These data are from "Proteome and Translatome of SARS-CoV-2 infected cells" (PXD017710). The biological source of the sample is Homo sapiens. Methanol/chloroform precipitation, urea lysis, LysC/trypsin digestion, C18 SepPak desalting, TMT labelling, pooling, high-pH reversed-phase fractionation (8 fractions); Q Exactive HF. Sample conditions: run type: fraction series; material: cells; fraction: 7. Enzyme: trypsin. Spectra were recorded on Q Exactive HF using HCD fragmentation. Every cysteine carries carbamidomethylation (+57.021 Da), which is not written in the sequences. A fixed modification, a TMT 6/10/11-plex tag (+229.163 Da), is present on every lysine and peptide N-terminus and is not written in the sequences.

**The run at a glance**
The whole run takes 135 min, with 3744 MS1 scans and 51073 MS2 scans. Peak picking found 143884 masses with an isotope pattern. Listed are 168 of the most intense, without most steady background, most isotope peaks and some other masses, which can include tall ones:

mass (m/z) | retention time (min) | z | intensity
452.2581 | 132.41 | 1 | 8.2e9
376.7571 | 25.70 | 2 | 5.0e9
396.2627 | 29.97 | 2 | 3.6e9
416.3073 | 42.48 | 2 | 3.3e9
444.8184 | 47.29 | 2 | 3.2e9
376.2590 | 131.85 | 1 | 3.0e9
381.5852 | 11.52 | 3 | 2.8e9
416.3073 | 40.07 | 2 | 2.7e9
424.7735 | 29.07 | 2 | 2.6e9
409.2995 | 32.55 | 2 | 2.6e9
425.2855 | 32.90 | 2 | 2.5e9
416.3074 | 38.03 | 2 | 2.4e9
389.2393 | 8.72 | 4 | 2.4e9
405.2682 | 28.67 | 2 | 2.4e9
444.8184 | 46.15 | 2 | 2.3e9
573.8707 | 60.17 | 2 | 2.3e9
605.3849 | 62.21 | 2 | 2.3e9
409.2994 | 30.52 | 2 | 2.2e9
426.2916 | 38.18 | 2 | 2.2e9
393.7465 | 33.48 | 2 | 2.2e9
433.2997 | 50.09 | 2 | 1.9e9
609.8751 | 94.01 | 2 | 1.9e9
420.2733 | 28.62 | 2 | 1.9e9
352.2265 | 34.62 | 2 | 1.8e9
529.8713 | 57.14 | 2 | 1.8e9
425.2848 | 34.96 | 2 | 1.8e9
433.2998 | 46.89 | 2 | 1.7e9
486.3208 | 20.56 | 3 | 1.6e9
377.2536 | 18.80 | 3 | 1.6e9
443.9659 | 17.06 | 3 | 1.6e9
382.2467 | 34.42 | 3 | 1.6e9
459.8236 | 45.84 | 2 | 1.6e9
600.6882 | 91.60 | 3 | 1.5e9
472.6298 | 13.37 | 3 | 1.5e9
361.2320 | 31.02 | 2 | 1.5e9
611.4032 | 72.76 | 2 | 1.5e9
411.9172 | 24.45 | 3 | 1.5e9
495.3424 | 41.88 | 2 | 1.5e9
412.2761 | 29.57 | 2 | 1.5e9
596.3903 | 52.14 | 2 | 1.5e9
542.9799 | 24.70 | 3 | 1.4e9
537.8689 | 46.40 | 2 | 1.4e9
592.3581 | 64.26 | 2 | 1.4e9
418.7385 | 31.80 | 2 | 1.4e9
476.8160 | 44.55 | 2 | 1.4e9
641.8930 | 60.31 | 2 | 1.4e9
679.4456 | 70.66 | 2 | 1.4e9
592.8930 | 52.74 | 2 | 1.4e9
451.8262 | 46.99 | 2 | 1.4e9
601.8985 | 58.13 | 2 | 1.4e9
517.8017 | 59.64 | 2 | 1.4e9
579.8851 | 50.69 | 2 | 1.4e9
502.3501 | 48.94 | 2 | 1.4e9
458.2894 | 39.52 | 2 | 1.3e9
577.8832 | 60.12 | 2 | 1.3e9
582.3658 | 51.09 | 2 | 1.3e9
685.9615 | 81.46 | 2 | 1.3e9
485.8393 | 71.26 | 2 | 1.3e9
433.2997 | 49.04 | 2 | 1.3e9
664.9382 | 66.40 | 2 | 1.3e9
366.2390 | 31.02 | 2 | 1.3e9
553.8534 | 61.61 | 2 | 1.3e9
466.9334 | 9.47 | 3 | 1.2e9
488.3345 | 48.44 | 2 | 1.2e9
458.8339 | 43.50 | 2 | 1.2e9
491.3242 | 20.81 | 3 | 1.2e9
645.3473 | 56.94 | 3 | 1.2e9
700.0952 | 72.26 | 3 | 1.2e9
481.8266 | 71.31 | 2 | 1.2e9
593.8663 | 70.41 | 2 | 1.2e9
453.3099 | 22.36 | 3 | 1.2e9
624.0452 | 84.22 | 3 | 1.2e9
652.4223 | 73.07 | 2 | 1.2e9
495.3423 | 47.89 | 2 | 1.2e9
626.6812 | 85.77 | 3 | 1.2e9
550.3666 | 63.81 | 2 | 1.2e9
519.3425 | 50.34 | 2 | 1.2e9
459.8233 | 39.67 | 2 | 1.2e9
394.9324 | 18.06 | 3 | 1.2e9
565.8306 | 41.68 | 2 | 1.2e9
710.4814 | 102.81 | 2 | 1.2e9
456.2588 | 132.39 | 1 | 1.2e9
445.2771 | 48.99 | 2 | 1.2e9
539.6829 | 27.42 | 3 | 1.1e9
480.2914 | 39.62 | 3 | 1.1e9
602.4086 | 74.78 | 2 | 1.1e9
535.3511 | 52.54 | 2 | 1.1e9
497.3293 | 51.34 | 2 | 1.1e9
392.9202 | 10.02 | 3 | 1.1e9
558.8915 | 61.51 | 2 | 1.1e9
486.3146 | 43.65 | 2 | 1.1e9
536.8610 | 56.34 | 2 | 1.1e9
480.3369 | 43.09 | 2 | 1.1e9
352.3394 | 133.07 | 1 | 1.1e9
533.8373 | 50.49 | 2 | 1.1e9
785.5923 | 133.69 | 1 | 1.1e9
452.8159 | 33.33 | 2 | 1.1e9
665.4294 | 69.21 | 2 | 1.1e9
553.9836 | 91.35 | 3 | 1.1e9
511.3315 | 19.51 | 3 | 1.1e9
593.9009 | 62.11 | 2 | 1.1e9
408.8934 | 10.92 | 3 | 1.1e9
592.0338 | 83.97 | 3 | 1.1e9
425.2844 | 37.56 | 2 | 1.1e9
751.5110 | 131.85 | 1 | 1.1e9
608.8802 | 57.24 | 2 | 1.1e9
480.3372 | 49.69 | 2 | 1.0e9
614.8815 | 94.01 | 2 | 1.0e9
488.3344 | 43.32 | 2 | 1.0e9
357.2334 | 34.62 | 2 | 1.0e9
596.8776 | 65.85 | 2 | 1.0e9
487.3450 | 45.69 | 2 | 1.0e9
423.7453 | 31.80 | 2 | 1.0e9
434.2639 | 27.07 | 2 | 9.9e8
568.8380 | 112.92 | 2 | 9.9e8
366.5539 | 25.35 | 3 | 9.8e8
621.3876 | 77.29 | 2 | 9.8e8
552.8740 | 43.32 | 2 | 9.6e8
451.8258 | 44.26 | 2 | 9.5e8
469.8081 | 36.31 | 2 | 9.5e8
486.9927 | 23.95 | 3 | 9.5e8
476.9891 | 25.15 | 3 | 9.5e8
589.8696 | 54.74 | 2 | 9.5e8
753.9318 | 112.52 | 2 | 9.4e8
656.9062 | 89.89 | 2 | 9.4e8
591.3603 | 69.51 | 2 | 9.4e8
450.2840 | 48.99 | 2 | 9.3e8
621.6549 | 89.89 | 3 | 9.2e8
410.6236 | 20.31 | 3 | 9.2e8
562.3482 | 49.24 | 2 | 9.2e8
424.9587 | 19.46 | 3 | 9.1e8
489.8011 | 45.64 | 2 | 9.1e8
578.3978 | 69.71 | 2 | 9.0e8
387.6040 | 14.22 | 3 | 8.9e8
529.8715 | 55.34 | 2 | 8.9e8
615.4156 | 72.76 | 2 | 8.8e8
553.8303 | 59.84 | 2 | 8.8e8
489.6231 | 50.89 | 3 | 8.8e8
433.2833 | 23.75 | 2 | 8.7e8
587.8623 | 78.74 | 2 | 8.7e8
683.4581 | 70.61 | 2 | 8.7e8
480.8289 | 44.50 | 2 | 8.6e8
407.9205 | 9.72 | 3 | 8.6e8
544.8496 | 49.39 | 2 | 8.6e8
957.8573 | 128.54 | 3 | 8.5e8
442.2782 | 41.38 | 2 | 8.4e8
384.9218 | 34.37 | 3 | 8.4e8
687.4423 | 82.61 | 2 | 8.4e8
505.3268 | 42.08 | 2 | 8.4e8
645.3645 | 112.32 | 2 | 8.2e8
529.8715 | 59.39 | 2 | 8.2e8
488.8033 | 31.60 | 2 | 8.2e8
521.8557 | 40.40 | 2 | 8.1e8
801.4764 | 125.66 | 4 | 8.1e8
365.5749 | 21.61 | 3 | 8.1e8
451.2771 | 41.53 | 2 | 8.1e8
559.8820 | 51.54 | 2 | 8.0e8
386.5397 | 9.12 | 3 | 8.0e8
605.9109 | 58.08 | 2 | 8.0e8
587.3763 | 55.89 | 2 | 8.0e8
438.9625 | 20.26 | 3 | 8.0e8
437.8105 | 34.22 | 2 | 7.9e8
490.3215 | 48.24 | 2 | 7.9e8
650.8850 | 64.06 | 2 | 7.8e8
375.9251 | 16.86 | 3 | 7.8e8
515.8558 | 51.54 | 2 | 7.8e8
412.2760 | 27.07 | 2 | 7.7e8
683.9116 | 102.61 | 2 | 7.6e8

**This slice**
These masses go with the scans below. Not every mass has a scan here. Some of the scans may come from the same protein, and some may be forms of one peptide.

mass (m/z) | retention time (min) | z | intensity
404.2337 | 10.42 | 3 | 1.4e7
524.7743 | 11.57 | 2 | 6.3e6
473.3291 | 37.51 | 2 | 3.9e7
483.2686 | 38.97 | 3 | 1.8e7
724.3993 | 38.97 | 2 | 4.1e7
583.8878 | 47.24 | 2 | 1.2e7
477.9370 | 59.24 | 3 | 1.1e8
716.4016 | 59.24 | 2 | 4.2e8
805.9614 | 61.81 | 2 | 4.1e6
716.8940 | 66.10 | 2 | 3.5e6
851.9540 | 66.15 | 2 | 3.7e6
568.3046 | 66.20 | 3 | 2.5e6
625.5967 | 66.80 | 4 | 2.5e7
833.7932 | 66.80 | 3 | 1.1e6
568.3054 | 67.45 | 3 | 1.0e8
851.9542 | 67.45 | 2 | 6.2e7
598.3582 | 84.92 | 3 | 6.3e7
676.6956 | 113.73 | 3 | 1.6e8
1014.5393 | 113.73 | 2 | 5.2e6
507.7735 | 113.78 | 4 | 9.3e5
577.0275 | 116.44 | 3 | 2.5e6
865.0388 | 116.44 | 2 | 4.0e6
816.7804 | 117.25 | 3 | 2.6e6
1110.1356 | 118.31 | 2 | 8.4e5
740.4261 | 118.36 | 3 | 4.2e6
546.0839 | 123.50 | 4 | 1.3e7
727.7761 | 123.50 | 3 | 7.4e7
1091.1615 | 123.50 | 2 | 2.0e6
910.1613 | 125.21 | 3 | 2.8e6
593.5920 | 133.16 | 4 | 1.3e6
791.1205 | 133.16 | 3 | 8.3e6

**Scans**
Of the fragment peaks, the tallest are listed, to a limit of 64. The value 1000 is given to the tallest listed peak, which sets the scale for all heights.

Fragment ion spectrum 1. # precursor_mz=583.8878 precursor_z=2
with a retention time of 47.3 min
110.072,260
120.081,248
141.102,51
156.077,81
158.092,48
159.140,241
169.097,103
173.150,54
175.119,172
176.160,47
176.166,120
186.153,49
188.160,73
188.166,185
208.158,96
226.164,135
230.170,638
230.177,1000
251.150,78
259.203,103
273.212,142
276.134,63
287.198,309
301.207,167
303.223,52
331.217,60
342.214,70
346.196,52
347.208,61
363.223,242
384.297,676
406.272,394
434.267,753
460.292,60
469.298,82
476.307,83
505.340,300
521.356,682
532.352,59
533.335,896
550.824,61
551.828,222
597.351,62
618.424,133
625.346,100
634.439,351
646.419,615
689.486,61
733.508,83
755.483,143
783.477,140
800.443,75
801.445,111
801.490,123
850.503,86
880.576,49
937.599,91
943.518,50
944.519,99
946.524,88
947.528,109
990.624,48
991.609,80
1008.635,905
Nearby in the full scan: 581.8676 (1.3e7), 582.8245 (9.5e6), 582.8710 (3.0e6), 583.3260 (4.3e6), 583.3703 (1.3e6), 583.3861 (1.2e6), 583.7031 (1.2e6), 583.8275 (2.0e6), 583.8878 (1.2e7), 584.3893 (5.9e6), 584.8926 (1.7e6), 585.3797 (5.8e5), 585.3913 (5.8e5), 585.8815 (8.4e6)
Best match: no reliable match

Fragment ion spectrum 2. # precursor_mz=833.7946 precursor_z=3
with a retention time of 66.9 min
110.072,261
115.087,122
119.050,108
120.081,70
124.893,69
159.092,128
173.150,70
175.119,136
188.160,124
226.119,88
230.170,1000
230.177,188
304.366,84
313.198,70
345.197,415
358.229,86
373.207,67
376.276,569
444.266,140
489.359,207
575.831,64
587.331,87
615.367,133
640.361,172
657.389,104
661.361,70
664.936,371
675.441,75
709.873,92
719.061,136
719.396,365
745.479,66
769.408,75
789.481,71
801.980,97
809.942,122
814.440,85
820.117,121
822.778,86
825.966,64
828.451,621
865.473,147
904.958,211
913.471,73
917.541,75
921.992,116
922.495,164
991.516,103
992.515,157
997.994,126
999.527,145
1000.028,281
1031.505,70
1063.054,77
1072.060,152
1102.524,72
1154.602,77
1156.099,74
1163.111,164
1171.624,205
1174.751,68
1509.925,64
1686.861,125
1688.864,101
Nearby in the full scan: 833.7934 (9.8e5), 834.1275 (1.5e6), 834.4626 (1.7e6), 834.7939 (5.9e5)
Best match: DVGRPQPGRENFQNWLK
Match confidence: almost certain
Protein: Transgelin-2 (TAGLN2, P37802)
Fragment matches:
120.081: immonium F
159.092: immonium W
230.170: tag ion
313.198: int VGR
345.197: b1
376.276: y1
444.266: b2
489.359: y2
640.361: b4-NH3
657.389: b4
661.361: b10²⁺
675.441: y3
709.873: b11-NH3²⁺
719.061: y16³⁺
789.481: y4
865.473: b6-NH3
917.541: y5
921.992: y13²⁺
922.495: y13²⁺+i

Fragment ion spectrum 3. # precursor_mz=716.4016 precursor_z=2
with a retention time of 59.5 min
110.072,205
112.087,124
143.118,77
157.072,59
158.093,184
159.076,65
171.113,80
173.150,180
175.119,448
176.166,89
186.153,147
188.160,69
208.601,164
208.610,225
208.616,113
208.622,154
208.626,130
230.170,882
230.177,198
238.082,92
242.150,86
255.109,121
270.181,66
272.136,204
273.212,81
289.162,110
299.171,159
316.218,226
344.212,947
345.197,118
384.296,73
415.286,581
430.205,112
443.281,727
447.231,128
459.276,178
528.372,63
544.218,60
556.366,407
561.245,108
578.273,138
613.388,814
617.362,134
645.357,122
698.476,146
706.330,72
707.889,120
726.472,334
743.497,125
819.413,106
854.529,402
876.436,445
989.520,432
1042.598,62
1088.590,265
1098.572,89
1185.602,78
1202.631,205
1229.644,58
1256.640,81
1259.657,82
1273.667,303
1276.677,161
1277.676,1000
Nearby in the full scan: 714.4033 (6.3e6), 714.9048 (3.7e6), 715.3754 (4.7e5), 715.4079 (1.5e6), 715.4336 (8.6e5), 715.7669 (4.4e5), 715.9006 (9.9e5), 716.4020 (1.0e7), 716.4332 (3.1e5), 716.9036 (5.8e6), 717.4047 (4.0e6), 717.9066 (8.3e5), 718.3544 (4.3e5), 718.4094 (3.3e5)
Best match: NVIGLQMGTNR
Match confidence: almost certain
Protein: Transgelin-2 (TAGLN2, P37802)
Fragment matches:
112.087: immonium R-NH3
143.118: int IG-CO
158.093: y1-NH3
159.076: int GT
171.113: int IG
175.119: y1
230.170: tag ion
242.150: int LQ
270.181: int VIG
272.136: y2-NH3
289.162: y2
299.171: int GLQ
316.218: a1
344.212: b1
415.286: a2
430.205: y4-NH3
443.281: b2
447.231: y4
528.372: a3
556.366: b3
561.245: y5-NH3
578.273: y5
613.388: b4
698.476: a5
706.330: y6
707.889: parent-NH3²⁺
726.472: b5
819.413: y7
854.529: b6
876.436: y8
989.520: y9
1042.598: b8
1088.590: y10

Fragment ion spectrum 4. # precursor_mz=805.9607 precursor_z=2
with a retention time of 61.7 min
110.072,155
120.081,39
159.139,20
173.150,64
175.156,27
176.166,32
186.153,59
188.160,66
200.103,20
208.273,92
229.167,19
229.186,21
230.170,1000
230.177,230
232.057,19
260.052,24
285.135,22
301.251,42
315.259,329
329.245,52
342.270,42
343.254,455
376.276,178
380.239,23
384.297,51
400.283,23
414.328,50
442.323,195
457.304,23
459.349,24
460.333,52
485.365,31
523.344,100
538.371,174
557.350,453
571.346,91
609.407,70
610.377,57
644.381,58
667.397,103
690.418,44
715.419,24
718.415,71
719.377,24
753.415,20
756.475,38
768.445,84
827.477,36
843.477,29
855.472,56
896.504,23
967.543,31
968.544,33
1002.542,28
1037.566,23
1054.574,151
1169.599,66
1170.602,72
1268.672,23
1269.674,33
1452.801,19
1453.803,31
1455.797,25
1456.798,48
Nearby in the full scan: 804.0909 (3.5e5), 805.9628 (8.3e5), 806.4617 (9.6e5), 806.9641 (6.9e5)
Best match: IVN[Deamidated]SAQTGSFK
Match confidence: almost certain
Protein: ATP synthase F(0) complex subunit g, mitochondrial (ATP5MG, O75964)
Fragment matches:
120.081: immonium F
200.103: int AQ
230.170: tag ion
315.259: a1
343.254: b1
376.276: y1
414.328: a2
442.323: b2
523.344: y2
557.350: b3
610.377: y3
644.381: b4
667.397: y4
715.419: b5
768.445: y5
843.477: b6
896.504: y6
967.543: y7
968.544: y7+i
1054.574: y8
1169.599: y9
1170.602: y9+i
1268.672: y10
1269.674: y10+i

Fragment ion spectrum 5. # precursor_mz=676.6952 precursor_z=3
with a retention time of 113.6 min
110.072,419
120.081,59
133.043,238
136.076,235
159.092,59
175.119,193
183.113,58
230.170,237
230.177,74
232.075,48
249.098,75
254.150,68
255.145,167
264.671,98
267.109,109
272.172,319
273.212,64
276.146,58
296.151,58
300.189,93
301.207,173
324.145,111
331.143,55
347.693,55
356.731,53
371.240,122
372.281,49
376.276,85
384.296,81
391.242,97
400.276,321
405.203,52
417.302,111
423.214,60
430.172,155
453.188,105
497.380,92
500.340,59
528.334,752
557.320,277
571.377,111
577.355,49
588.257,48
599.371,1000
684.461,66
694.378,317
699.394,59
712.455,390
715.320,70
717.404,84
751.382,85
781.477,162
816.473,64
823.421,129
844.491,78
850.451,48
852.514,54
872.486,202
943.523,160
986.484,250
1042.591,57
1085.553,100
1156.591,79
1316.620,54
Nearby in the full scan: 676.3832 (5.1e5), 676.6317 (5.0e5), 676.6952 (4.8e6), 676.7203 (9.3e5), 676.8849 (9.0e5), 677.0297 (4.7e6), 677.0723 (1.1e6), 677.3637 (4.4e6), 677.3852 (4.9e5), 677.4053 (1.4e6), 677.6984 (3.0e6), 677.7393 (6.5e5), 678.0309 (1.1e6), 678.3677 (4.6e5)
Best match: AVQALCAVYEHWVPR
Match confidence: almost certain
Protein: UDP-glucose 6-dehydrogenase (UGDH, O60701)
Fragment matches:
110.072: immonium H
133.043: immonium C(cam)
136.076: immonium Y
159.092: immonium W
175.119: y1
230.170: tag ion
232.075: int CA
249.098: int EH-H2O
255.145: y2-NH3
267.109: int EH
272.172: y2
273.212: a1
296.151: int HW-CO
301.207: b1
324.145: int HW
331.143: int CAV
347.693: y5²⁺
371.240: y3
372.281: a2
400.276: b2
423.214: int HWV
430.172: int YEH
453.188: int EHW
500.340: a3
528.334: b3
557.320: y4
571.377: a4
599.371: b4
684.461: a5
694.378: y5
712.455: b5
823.421: y6
844.491: a6
872.486: b6
943.523: b7
986.484: y7
1042.591: b8
1085.553: y8
1156.591: y9
1316.620: y10

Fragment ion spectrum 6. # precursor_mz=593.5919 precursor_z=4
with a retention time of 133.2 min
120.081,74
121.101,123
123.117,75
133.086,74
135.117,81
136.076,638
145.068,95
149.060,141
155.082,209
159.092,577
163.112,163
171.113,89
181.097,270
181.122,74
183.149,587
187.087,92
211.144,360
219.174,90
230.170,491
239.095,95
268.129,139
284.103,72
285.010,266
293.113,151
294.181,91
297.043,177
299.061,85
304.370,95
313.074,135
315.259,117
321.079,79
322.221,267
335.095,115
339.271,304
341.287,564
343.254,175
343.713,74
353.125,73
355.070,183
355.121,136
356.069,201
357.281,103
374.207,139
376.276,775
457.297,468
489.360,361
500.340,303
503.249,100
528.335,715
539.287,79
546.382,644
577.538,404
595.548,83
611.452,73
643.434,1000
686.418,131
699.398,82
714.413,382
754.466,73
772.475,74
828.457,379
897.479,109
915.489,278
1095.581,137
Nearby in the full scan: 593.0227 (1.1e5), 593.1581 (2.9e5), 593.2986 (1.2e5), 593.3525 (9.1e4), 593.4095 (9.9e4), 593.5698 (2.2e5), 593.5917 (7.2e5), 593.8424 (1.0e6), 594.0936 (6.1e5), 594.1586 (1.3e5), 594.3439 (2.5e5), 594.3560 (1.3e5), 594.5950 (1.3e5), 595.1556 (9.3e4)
Best match: INAWNSPTLPIYEPGLK
Match confidence: almost certain
Protein: UDP-glucose 6-dehydrogenase (UGDH, O60701)
Fragment matches:
136.076: immonium Y
155.082: int PG
159.092: immonium W
171.113: int GL
183.149: int LP-CO
211.144: int LP
230.170: tag ion
293.113: int YE
315.259: a1
322.221: y4²⁺
343.254: b1
374.207: int PIY
376.276: y1
457.297: b2
489.360: y2
500.340: a3
503.249: int PIYE
528.335: b3
546.382: y3
643.434: y4
686.418: a4
714.413: b4
754.466: y5-H2O
772.475: y5
828.457: b5
897.479: b6-H2O
915.489: b6
1095.581: b8-H2O

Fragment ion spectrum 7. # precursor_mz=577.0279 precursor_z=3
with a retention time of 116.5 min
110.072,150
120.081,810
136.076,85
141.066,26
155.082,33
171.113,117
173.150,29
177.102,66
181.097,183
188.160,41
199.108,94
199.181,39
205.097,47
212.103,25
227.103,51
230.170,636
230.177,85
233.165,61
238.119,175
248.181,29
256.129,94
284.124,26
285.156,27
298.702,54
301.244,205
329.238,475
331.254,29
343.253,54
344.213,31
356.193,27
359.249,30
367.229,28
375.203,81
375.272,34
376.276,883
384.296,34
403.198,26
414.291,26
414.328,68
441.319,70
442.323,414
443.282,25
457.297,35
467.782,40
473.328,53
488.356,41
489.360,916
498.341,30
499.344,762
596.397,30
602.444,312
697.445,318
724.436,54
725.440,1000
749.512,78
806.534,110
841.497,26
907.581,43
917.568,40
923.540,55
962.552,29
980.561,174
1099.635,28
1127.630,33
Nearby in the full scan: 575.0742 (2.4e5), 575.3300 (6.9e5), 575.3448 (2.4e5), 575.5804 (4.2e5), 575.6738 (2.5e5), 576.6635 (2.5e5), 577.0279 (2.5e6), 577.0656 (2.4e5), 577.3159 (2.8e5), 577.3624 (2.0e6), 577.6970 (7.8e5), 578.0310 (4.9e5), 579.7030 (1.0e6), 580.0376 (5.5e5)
Best match: VIGPEPTGFLLK
Match confidence: almost certain
Protein: Palmitoyltransferase ZDHHC13 (ZDHHC13, Q8IUH4)
Fragment matches:
120.081: immonium F
155.082: int GP
171.113: int IG
177.102: int GF-CO
181.097: int PT-H2O
199.108: int PT
205.097: int GF
227.103: int PE
230.170: tag ion
238.119: int PTG-H2O
256.129: int PTG
284.124: int GPE
301.244: a1
329.238: b1
359.249: y1-NH3
376.276: y1
403.198: int PTGF
414.328: a2
442.323: b2
489.360: y2
499.344: b3
596.397: b4
602.444: y3
697.445: a5
725.440: b5
749.512: y4
806.534: y5
907.581: y6
923.540: b7
962.552: b8-H2O
980.561: b8
1099.635: a9
1127.630: b9

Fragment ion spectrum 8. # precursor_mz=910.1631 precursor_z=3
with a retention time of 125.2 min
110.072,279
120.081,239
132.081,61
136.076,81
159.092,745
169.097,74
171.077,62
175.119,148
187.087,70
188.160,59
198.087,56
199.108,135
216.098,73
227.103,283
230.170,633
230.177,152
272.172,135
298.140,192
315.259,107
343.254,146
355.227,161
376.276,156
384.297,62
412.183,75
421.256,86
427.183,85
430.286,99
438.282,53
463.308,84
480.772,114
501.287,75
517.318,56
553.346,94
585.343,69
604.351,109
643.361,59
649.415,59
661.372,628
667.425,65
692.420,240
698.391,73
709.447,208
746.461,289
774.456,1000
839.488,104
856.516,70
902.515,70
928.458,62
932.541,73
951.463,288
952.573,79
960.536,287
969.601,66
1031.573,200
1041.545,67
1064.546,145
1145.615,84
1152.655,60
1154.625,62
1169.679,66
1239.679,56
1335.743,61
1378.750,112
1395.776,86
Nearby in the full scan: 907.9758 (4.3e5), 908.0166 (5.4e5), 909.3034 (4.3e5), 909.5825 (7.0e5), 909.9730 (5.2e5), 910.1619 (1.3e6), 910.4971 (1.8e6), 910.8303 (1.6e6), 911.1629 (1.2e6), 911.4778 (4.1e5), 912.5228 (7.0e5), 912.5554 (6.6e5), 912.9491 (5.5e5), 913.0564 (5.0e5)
Best match: LSSSGIWANTSPEAELFPALRPR
Match confidence: almost certain
Protein: Tripartite motif-containing protein 26 (TRIM26, Q12899)
Fragment matches:
120.081: immonium F
159.092: immonium W
169.097: int PA
175.119: y1
198.087: int NT-H2O
199.108: int PE-CO
216.098: int NT
227.103: int PE
230.170: tag ion
272.172: y2
298.140: int PEA
315.259: a1
343.254: b1
355.227: y6²⁺
427.183: int PEAE
430.286: b2
438.282: int PALR
517.318: b3
585.343: y10²⁺
604.351: b4
643.361: b5-H2O
661.372: b5
692.420: y6-NH3
698.391: y12²⁺
709.447: y6
746.461: a6
774.456: b6
839.488: y7-NH3
856.516: y7
932.541: a7
952.573: y8-NH3
960.536: b7
969.601: y8
1031.573: b8
1145.615: b9
1152.655: y10-NH3
1169.679: y10
1378.750: y12-NH3
1395.776: y12

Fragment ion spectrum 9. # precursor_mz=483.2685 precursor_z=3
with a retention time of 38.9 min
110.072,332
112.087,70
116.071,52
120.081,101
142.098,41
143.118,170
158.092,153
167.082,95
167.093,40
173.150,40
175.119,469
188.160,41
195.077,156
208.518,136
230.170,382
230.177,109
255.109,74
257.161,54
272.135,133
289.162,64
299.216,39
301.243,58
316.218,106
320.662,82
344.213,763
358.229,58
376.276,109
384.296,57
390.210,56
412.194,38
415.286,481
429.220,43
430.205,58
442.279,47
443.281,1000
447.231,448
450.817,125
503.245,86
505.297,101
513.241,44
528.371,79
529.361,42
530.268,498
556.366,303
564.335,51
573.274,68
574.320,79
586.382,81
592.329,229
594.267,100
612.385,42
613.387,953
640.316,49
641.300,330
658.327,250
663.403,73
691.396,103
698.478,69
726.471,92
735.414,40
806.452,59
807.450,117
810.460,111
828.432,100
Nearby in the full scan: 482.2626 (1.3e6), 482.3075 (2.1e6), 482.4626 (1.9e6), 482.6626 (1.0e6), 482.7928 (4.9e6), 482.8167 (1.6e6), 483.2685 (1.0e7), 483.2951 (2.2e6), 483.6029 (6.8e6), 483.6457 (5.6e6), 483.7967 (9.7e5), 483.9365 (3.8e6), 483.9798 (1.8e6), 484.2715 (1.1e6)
Relative to scan 3, this peptide measures about 16.00 Da heavier. Shared peaks include scan 3's b1, b2, b3, b4, b5, y1, y2 and y4. Shifted by that mass: scan 3's y5 to 594.267.
Best match: NVIGLQM[Oxidation]GTNR
Match confidence: almost certain
Protein: Transgelin-2 (TAGLN2, P37802)
Fragment matches:
112.087: immonium R-NH3
158.092: y1-NH3
175.119: y1
230.170: tag ion
272.135: y2-NH3
289.162: y2
316.218: a1
344.213: b1
390.210: y3
415.286: a2
429.220: y4-H2O
430.205: y4-NH3
443.281: b2
447.231: y4
528.371: a3
530.268: y5-CH4SO
556.366: b3
594.267: y5
613.387: b4
658.327: y6-CH4SO
698.478: a5
726.471: b5
828.432: y8-CH4SO

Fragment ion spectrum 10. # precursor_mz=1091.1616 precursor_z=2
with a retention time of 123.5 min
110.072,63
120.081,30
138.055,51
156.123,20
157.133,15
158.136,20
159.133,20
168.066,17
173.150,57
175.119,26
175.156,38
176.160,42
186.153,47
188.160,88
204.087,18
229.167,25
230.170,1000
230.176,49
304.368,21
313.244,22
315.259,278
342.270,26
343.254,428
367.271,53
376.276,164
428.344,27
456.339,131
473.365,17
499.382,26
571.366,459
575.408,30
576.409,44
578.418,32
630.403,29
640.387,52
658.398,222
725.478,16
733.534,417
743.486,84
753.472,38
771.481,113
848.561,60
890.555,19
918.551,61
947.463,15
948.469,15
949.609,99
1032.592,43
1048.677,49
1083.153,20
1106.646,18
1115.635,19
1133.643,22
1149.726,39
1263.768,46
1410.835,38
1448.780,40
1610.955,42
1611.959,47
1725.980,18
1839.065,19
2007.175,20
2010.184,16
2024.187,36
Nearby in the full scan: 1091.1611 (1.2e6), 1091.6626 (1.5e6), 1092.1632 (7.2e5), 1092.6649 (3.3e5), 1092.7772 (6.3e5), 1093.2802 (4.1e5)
Best match: IIDSLFNTVTDKK
Match confidence: almost certain
Protein: UDP-glucose 6-dehydrogenase (UGDH, O60701)
Fragment matches:
120.081: immonium F
230.170: tag ion
315.259: a1
343.254: b1
376.276: y1
428.344: a2
456.339: b2
571.366: b3
630.403: a4
640.387: b4-H2O
658.398: b4
733.534: y2
743.486: a5
753.472: b5-H2O
771.481: b5
848.561: y3
890.555: a6
918.551: b6
949.609: y4
1032.592: b7
1048.677: y5
1115.635: b8-H2O
1133.643: b8
1149.726: y6
1263.768: y7
1410.835: y8
1448.780: b11
1610.955: y10
1611.959: y10+i
1725.980: y11
1839.065: y12

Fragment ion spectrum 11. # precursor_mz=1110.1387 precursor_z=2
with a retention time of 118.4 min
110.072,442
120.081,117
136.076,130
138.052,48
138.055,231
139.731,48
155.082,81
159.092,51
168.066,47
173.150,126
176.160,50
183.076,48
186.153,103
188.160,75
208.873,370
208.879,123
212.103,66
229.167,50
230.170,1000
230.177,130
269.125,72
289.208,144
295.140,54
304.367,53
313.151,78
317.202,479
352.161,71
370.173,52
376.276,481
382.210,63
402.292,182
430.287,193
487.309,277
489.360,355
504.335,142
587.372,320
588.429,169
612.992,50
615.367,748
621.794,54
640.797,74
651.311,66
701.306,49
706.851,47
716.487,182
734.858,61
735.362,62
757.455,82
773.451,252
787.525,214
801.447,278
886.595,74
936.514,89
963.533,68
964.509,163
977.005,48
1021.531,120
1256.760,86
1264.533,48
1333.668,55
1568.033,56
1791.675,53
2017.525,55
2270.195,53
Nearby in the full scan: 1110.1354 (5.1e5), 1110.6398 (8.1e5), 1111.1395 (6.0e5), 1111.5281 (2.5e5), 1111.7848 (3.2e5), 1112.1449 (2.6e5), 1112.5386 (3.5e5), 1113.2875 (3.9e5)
Best match: SIGQWYGPNTVAQVLK
Match confidence: almost certain
Protein: Cysteine protease ATG4B (ATG4B, Q9Y4P1)
Fragment matches:
136.076: immonium Y
155.082: int GP
159.092: immonium W
212.103: int PN
230.170: tag ion
269.125: int GPN
289.208: a1
295.140: int PNT-H2O
313.151: int PNT
317.202: b1
370.173: int GPNT
376.276: y1
402.292: a2
430.287: b2
487.309: b3
489.360: y2
587.372: a4
588.429: y3
615.367: b4
716.487: y4
773.451: a5
787.525: y5
801.447: b5
886.595: y6
936.514: a6
964.509: b6
1021.531: b7
1333.668: b10

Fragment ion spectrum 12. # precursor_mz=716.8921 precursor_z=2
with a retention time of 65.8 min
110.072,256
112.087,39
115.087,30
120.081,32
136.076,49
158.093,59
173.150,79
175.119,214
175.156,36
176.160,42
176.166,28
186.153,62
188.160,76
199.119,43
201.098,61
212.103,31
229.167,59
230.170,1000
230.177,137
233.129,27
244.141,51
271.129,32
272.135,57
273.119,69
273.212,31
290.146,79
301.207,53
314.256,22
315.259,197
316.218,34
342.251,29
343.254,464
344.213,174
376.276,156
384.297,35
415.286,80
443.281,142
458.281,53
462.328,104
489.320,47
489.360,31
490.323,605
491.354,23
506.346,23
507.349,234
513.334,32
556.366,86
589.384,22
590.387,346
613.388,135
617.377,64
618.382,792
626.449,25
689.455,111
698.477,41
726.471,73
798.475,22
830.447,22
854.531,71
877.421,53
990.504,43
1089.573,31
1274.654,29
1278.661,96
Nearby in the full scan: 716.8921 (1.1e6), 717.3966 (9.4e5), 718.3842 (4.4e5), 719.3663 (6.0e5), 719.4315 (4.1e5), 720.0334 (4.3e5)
Relative to scan 3, this peptide measures about 0.98 Da heavier. The peaks in common include scan 3's b1, b2, b3, b4, b5, b6 and y1. Shifted by that mass: that scan's y2 to 290.146, y8 to 877.421, y9 to 990.504, y10 to 1089.573.
Best match: NVIGLQMGTN[Deamidated]R
Match confidence: almost certain
Protein: Transgelin-2 (TAGLN2, P37802)
Fragment matches:
112.087: immonium R-NH3
158.093: y1-NH3
175.119: y1
230.170: tag ion
272.135: y2-H2O
273.119: y2-NH3
290.146: y2
316.218: a1
344.213: b1
415.286: a2
443.281: b2
556.366: b3
613.388: b4
698.477: a5
726.471: b5
854.531: b6
877.421: y8
990.504: y9
1089.573: y10

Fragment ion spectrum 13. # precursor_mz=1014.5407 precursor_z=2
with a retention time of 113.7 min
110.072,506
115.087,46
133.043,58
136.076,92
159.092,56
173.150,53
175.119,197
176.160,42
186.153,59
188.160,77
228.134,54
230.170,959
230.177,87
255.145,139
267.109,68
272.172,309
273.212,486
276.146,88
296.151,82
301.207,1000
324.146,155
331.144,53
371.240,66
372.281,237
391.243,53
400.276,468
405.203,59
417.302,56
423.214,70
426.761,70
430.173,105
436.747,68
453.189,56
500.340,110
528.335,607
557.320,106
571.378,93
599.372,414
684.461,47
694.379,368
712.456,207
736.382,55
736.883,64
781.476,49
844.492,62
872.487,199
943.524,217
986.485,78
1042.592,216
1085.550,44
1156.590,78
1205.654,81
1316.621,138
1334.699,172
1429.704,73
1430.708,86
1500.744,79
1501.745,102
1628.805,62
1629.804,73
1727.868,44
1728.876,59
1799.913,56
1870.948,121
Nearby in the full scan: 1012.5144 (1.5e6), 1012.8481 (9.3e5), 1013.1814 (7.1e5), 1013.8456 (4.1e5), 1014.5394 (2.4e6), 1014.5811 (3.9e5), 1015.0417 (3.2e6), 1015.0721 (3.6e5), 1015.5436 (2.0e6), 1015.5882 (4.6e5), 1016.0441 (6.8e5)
The same neutral mass as scan 5, in a different charge state and at about the same time. Shared peaks include scan 5's y2, y3, y4, y5, y7, y8, y9 and y10.
Best match: AVQALCAVYEHWVPR
Match confidence: almost certain
Protein: UDP-glucose 6-dehydrogenase (UGDH, O60701)
Fragment matches:
110.072: immonium H
133.043: immonium C(cam)
136.076: immonium Y
159.092: immonium W
175.119: y1
228.134: int VQ
230.170: tag ion
255.145: y2-NH3
267.109: int EH
272.172: y2
273.212: a1
296.151: int HW-CO
301.207: b1
324.146: int HW
331.144: int CAV
371.240: y3
372.281: a2
400.276: b2
423.214: int HWV
430.173: int YEH
453.189: int EHW
500.340: a3
528.335: b3
557.320: y4
571.378: a4
599.372: b4
684.461: a5
694.379: y5
712.456: b5
736.382: b11²⁺
736.883: b11²⁺+i
844.492: a6
872.487: b6
943.524: b7
986.485: y7
1042.592: b8
1085.550: y8
1156.590: y9
1205.654: b9
1316.621: y10
1334.699: b10
1429.704: y11
1430.708: y11+i
1500.744: y12
1501.745: y12+i
1628.805: y13
1629.804: y13+i
1727.868: y14
1728.876: y14+i

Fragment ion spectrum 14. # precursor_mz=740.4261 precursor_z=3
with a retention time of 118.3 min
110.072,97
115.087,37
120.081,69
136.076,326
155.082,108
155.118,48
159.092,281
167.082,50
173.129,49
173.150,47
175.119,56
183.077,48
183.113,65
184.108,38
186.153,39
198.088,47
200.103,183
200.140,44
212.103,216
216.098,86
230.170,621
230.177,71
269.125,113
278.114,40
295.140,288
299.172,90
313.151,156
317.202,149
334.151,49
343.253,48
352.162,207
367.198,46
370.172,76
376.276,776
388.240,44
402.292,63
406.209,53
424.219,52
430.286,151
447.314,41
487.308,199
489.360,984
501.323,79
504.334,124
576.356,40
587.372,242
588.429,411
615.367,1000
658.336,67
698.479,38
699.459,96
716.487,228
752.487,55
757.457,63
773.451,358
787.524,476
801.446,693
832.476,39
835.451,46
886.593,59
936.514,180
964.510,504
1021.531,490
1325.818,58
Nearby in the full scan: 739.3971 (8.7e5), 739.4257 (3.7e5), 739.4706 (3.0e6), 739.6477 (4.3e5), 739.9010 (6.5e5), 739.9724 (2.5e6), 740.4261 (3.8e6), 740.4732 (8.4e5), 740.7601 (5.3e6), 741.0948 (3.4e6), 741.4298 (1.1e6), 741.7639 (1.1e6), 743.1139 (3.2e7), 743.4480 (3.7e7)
Same neutral mass as scan 11, at another charge and at about the same time. Recurring here: that scan's b6, b7, y1, y2, y3, y4, y5 and y6.
Best match: SIGQWYGPNTVAQVLK
Match confidence: almost certain
Protein: Cysteine protease ATG4B (ATG4B, Q9Y4P1)
Fragment matches:
136.076: immonium Y
155.082: int GP
159.092: immonium W
184.108: int PN-CO
198.088: int NT-H2O
200.103: int AQ
212.103: int PN
216.098: int NT
230.170: tag ion
269.125: int GPN
295.140: int PNT-H2O
299.172: int IGQ
313.151: int PNT
317.202: b1
370.172: int GPNT
376.276: y1
402.292: a2
430.286: b2
487.308: b3
489.360: y2
587.372: a4
588.429: y3
615.367: b4
698.479: y4-H2O
699.459: y4-NH3
716.487: y4
773.451: a5
787.524: y5
801.446: b5
886.593: y6
936.514: a6
964.510: b6
1021.531: b7

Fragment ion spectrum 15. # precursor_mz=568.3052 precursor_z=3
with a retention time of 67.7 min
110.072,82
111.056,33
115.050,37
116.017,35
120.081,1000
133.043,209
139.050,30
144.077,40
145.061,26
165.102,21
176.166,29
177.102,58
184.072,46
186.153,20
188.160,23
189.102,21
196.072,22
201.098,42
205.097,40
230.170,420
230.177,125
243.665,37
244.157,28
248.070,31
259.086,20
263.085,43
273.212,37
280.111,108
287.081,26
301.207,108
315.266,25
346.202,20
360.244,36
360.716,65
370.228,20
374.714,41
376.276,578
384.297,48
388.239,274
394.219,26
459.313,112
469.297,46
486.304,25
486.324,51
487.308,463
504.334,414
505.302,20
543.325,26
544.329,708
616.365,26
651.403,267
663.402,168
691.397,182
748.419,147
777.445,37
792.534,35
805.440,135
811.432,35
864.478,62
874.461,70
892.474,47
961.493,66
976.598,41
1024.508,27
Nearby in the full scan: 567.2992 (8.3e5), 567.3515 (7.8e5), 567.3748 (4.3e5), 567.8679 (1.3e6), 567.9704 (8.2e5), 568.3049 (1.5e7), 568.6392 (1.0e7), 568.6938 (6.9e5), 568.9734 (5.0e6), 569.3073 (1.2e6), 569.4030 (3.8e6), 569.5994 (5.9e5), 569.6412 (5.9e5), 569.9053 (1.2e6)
Best match: ASVGFGGSCFQK
Match confidence: almost certain
Protein: UDP-glucose 6-dehydrogenase (UGDH, O60701)
Fragment matches:
115.050: int GG
120.081: immonium F
133.043: immonium C(cam)
145.061: int GS
177.102: int GF-CO
205.097: int GF
230.170: tag ion
244.157: y2-NH3²⁺
248.070: int SC
273.212: a1
301.207: b1
360.244: a2
370.228: b2-H2O
376.276: y1
388.239: b2
459.313: a3
469.297: b3-H2O
486.324: y2-H2O
487.308: b3
504.334: y2
544.329: b4
651.403: y3
663.402: a5
691.397: b5
748.419: b6
777.445: a7
805.440: b7
811.432: y4
864.478: a8
874.461: b8-H2O
892.474: b8

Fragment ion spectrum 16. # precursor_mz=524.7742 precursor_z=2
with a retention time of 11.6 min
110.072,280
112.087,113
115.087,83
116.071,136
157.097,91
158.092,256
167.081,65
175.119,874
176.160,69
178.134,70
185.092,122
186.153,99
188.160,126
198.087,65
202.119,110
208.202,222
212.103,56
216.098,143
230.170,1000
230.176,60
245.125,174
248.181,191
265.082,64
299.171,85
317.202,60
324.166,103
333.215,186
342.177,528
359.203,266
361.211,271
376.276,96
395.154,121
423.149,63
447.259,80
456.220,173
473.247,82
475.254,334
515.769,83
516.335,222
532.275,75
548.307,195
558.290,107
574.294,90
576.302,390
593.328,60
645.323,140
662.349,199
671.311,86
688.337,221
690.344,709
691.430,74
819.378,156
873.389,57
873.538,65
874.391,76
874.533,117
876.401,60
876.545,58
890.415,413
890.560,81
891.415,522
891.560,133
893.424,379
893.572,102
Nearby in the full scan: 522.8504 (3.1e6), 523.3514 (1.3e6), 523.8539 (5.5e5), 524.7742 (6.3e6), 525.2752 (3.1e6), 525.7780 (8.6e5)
Best match: MNTNPSR
Match confidence: almost certain
Protein: Large ribosomal subunit protein uL13 (RPL13A, P40429)
Fragment matches:
112.087: immonium R-NH3
157.097: int PS-CO
158.092: y1-NH3
167.081: int PS-H2O
175.119: y1
185.092: int PS
198.087: int NT-H2O
212.103: int NP
216.098: int NT
230.170: tag ion
245.125: y2-NH3
333.215: a1
342.177: y3-NH3
359.203: y3
361.211: b1
447.259: a2
456.220: y4-NH3
473.247: y4
475.254: b2
515.769: parent-H2O²⁺
548.307: a3
558.290: b3-H2O
574.294: y5
576.302: b3
662.349: a4
671.311: y6-NH3
688.337: y6
690.344: b4

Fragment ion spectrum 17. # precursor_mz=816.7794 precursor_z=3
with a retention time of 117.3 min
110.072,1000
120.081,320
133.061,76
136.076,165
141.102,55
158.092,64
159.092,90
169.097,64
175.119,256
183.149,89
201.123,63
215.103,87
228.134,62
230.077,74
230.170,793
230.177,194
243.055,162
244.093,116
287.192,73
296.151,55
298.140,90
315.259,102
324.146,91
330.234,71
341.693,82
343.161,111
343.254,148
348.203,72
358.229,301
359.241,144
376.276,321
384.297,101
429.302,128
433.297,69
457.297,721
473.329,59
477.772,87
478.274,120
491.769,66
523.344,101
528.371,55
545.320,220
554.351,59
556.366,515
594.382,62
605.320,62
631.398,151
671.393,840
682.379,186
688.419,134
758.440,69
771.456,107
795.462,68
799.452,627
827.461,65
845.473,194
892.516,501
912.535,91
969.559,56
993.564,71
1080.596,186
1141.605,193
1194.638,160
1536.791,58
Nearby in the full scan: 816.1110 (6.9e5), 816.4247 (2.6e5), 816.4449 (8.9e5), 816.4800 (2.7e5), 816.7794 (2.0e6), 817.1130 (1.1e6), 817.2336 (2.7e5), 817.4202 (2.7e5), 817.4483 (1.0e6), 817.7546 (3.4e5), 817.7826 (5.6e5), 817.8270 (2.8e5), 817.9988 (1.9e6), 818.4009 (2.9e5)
Best match: GAVVDQLGGDLNSTPLHWAIR
Match confidence: almost certain
Protein: Palmitoyltransferase ZDHHC13 (ZDHHC13, Q8IUH4)
Fragment matches:
110.072: immonium H
158.092: y1-NH3
159.092: immonium W
175.119: y1
215.103: int VD
228.134: int LN
230.077: int GGD
230.170: tag ion
244.093: int DQ
287.192: b1
296.151: int HW-CO
324.146: int HW
330.234: a2
341.693: y5²⁺
343.161: int VDQ
348.203: int PLH
358.229: b2
359.241: y3
429.302: a3
457.297: b3
528.371: a4
545.320: y4
556.366: b4
605.320: int PLHWA
671.393: b5
682.379: y5
771.456: a6
795.462: y6
799.452: b6
892.516: y7
912.535: b7
969.559: b8
993.564: y8
1080.596: y9
1141.605: b10
1194.638: y10
1536.791: y14

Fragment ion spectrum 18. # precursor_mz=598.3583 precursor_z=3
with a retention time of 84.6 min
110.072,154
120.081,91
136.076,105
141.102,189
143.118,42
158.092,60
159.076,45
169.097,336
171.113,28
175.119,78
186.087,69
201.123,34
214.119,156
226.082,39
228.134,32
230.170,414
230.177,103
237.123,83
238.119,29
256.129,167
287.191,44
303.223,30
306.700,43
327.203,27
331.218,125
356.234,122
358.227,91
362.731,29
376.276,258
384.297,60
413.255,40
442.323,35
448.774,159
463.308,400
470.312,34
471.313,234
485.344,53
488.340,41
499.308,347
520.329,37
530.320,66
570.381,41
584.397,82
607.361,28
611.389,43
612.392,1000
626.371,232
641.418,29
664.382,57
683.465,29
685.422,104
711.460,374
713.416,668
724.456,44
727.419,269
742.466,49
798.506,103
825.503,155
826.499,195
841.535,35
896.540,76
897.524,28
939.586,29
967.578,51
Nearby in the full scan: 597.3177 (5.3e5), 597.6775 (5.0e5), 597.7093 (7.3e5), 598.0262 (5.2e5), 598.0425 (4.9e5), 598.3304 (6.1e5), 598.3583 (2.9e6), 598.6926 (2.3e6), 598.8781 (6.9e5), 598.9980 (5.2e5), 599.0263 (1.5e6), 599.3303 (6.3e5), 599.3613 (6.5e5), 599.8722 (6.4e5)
Best match: TPALVNAAVTYSK
Match confidence: almost certain
Protein: ATP synthase F(0) complex subunit g, mitochondrial (ATP5MG, O75964)
Fragment matches:
136.076: immonium Y
141.102: int PA-CO
143.118: int AV-CO
158.092: int NA-CO
169.097: int PA
171.113: int AV
186.087: int NA
201.123: int VT
214.119: int VN
230.170: tag ion
303.223: a1
327.203: int LVN
331.218: b1
376.276: y1
463.308: y2
471.313: a3
499.308: b3
584.397: a4
612.392: b4
626.371: y3
683.465: a5
711.460: b5
727.419: y4
825.503: b6
896.540: b7
897.524: y6
939.586: a8
967.578: b8

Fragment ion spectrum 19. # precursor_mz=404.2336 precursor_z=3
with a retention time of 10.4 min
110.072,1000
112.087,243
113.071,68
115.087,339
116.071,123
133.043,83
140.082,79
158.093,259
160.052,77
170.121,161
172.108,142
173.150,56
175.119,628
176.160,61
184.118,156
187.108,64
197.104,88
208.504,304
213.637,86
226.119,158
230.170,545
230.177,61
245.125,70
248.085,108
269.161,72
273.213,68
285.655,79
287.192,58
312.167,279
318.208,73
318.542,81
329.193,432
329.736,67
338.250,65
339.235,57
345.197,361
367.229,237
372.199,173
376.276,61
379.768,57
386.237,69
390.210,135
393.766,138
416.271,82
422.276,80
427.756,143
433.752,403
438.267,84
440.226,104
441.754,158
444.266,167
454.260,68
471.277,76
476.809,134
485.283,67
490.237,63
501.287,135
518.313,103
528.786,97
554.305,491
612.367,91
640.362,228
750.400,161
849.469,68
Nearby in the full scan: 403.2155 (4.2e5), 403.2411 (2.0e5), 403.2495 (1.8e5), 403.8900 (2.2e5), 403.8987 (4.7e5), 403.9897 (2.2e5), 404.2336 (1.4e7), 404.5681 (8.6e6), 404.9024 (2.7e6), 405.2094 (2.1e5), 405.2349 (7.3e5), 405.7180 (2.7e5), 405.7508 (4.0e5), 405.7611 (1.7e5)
Best match: DVGRPQPGR
Match confidence: almost certain
Protein: Transgelin-2 (TAGLN2, P37802)
Fragment matches:
112.087: immonium R-NH3
158.093: y1-NH3
175.119: y1
230.170: tag ion
312.167: y3-NH3
329.193: y3
345.197: b1
416.271: a2
433.752: y8²⁺
440.226: y4-NH3
441.754: b6²⁺
444.266: b2
501.287: b3
554.305: y5
640.362: b4-NH3
750.400: y7-NH3
849.469: y8-NH3

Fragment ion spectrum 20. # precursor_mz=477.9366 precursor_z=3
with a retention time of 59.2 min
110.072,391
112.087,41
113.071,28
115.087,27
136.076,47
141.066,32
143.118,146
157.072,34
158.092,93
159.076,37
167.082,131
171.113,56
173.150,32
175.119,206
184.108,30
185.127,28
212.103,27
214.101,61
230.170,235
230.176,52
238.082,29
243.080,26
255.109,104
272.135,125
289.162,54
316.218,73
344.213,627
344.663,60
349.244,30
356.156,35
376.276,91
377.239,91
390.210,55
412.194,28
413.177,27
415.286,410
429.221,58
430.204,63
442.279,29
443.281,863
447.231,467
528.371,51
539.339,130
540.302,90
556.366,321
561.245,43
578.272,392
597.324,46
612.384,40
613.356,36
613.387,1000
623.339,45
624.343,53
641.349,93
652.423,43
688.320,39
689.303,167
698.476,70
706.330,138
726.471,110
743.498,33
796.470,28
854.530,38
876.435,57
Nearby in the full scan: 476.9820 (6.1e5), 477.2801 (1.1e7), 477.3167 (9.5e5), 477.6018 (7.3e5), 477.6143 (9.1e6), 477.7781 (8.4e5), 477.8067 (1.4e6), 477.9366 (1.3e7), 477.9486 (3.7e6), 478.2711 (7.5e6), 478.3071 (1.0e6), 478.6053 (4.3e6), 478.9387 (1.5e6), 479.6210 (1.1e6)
Same neutral mass as scan 3, in a different charge state and at about the same time. The peaks in common include that scan's b5, b6, y1, y2, y4, y5, y6 and y8.
Best match: NVIGLQMGTNR
Match confidence: almost certain
Protein: Transgelin-2 (TAGLN2, P37802)
Fragment matches:
112.087: immonium R-NH3
141.066: int GT-H2O
143.118: int IG-CO
158.092: y1-NH3
159.076: int GT
171.113: int IG
175.119: y1
230.170: tag ion
272.135: y2-NH3
289.162: y2
316.218: a1
344.213: b1
344.663: y6-H2O²⁺
390.210: y3
415.286: a2
429.221: y4-H2O
430.204: y4-NH3
443.281: b2
447.231: y4
528.371: a3
539.339: b3-NH3
556.366: b3
561.245: y5-NH3
578.272: y5
613.387: b4
688.320: y6-H2O
689.303: y6-NH3
698.476: a5
706.330: y6
726.471: b5
854.530: b6
876.435: y8

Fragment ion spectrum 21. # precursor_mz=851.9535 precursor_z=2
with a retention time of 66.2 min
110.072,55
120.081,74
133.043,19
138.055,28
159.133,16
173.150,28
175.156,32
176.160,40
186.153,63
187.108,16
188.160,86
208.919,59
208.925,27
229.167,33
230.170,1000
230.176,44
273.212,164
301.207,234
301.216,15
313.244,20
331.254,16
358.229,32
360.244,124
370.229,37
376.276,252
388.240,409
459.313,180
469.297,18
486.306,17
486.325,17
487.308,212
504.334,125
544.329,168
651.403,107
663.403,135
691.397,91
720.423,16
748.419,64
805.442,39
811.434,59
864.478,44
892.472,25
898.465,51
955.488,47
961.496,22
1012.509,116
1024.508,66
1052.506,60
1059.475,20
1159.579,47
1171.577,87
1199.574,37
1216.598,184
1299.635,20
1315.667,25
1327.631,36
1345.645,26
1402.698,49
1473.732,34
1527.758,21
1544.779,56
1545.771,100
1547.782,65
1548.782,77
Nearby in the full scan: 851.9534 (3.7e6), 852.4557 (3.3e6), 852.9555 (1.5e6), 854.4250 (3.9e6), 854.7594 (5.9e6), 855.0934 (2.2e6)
The same neutral mass as scan 15, at another charge, but 2 min earlier. Shared peaks include scan 15's b5, b6, b7, b8, y1, y2, y3 and y4.
Best match: ASVGFGGSCFQK
Match confidence: almost certain
Protein: UDP-glucose 6-dehydrogenase (UGDH, O60701)
Fragment matches:
120.081: immonium F
133.043: immonium C(cam)
187.108: int SV
230.170: tag ion
273.212: a1
301.207: b1
360.244: a2
370.229: b2-H2O
376.276: y1
388.240: b2
459.313: a3
469.297: b3-H2O
486.325: y2-H2O
487.308: b3
504.334: y2
544.329: b4
651.403: y3
663.403: a5
691.397: b5
720.423: a6
748.419: b6
805.442: b7
811.434: y4
864.478: a8
892.472: b8
898.465: y5
955.488: y6
1012.509: y7
1024.508: a9
1052.506: b9
1159.579: y8
1171.577: a10
1199.574: b10
1216.598: y9
1299.635: a11
1315.667: y10
1327.631: b11
1402.698: y11

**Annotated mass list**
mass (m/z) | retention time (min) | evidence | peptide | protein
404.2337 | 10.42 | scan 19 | DVGRPQPGR | TAGLN2
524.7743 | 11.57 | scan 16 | MNTNPSR | RPL13A
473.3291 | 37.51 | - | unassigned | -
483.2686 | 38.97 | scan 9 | NVIGLQM[Oxidation]GTNR | TAGLN2
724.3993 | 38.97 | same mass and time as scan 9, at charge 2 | NVIGLQM[Oxidation]GTNR | TAGLN2
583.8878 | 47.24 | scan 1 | unassigned | -
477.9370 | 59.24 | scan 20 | NVIGLQMGTNR | TAGLN2
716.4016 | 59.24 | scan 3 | NVIGLQMGTNR | TAGLN2
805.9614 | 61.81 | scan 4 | IVN[Deamidated]SAQTGSFK | ATP5MG
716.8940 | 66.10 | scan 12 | NVIGLQMGTN[Deamidated]R | TAGLN2
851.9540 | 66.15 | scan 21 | ASVGFGGSCFQK | UGDH
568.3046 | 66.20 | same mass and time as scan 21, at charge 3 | ASVGFGGSCFQK | UGDH
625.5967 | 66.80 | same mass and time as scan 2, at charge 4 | DVGRPQPGRENFQNWLK | TAGLN2
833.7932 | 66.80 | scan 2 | DVGRPQPGRENFQNWLK | TAGLN2
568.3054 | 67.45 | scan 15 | ASVGFGGSCFQK | UGDH
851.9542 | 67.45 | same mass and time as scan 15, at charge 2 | ASVGFGGSCFQK | UGDH
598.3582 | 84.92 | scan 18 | TPALVNAAVTYSK | ATP5MG
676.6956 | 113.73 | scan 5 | AVQALCAVYEHWVPR | UGDH
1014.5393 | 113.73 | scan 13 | AVQALCAVYEHWVPR | UGDH
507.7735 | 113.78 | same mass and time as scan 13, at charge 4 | AVQALCAVYEHWVPR | UGDH
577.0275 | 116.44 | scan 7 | VIGPEPTGFLLK | ZDHHC13
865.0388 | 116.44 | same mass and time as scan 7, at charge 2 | VIGPEPTGFLLK | ZDHHC13
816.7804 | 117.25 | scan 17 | GAVVDQLGGDLNSTPLHWAIR | ZDHHC13
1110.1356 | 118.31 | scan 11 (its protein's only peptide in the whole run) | SIGQWYGPNTVAQVLK | ATG4B (rests on one peptide)
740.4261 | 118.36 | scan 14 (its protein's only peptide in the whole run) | SIGQWYGPNTVAQVLK | ATG4B (rests on one peptide)
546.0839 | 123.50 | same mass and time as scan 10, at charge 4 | IIDSLFNTVTDKK | UGDH
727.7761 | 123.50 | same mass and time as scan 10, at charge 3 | IIDSLFNTVTDKK | UGDH
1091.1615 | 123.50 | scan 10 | IIDSLFNTVTDKK | UGDH
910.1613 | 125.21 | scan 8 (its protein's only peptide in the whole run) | LSSSGIWANTSPEAELFPALRPR | TRIM26 (rests on one peptide)
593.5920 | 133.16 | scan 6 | INAWNSPTLPIYEPGLK | UGDH
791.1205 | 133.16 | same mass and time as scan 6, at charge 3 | INAWNSPTLPIYEPGLK | UGDH

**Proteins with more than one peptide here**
- Scans 2, 3, 9, 12, 19 and 20: 3 peptides of Transgelin-2 (TAGLN2, P37802). These scans cover residues 41-57 and 172-182 of its 199 residues.
- Scans 4 and 18: 2 peptides of ATP synthase F(0) complex subunit g, mitochondrial (ATP5MG, O75964). These scans cover residues 12-24 and 56-66 of its 103 residues.
- Scans 5, 6, 10, 13, 15 and 21: 4 peptides of UDP-glucose 6-dehydrogenase (UGDH, O60701). These scans cover residues 42-58, 191-205, 268-279 and 318-330 of its 494 residues.
- Scans 7 and 17: 2 peptides of Palmitoyltransferase ZDHHC13 (ZDHHC13, Q8IUH4). These scans cover residues 105-125 and 193-204 of its 622 residues.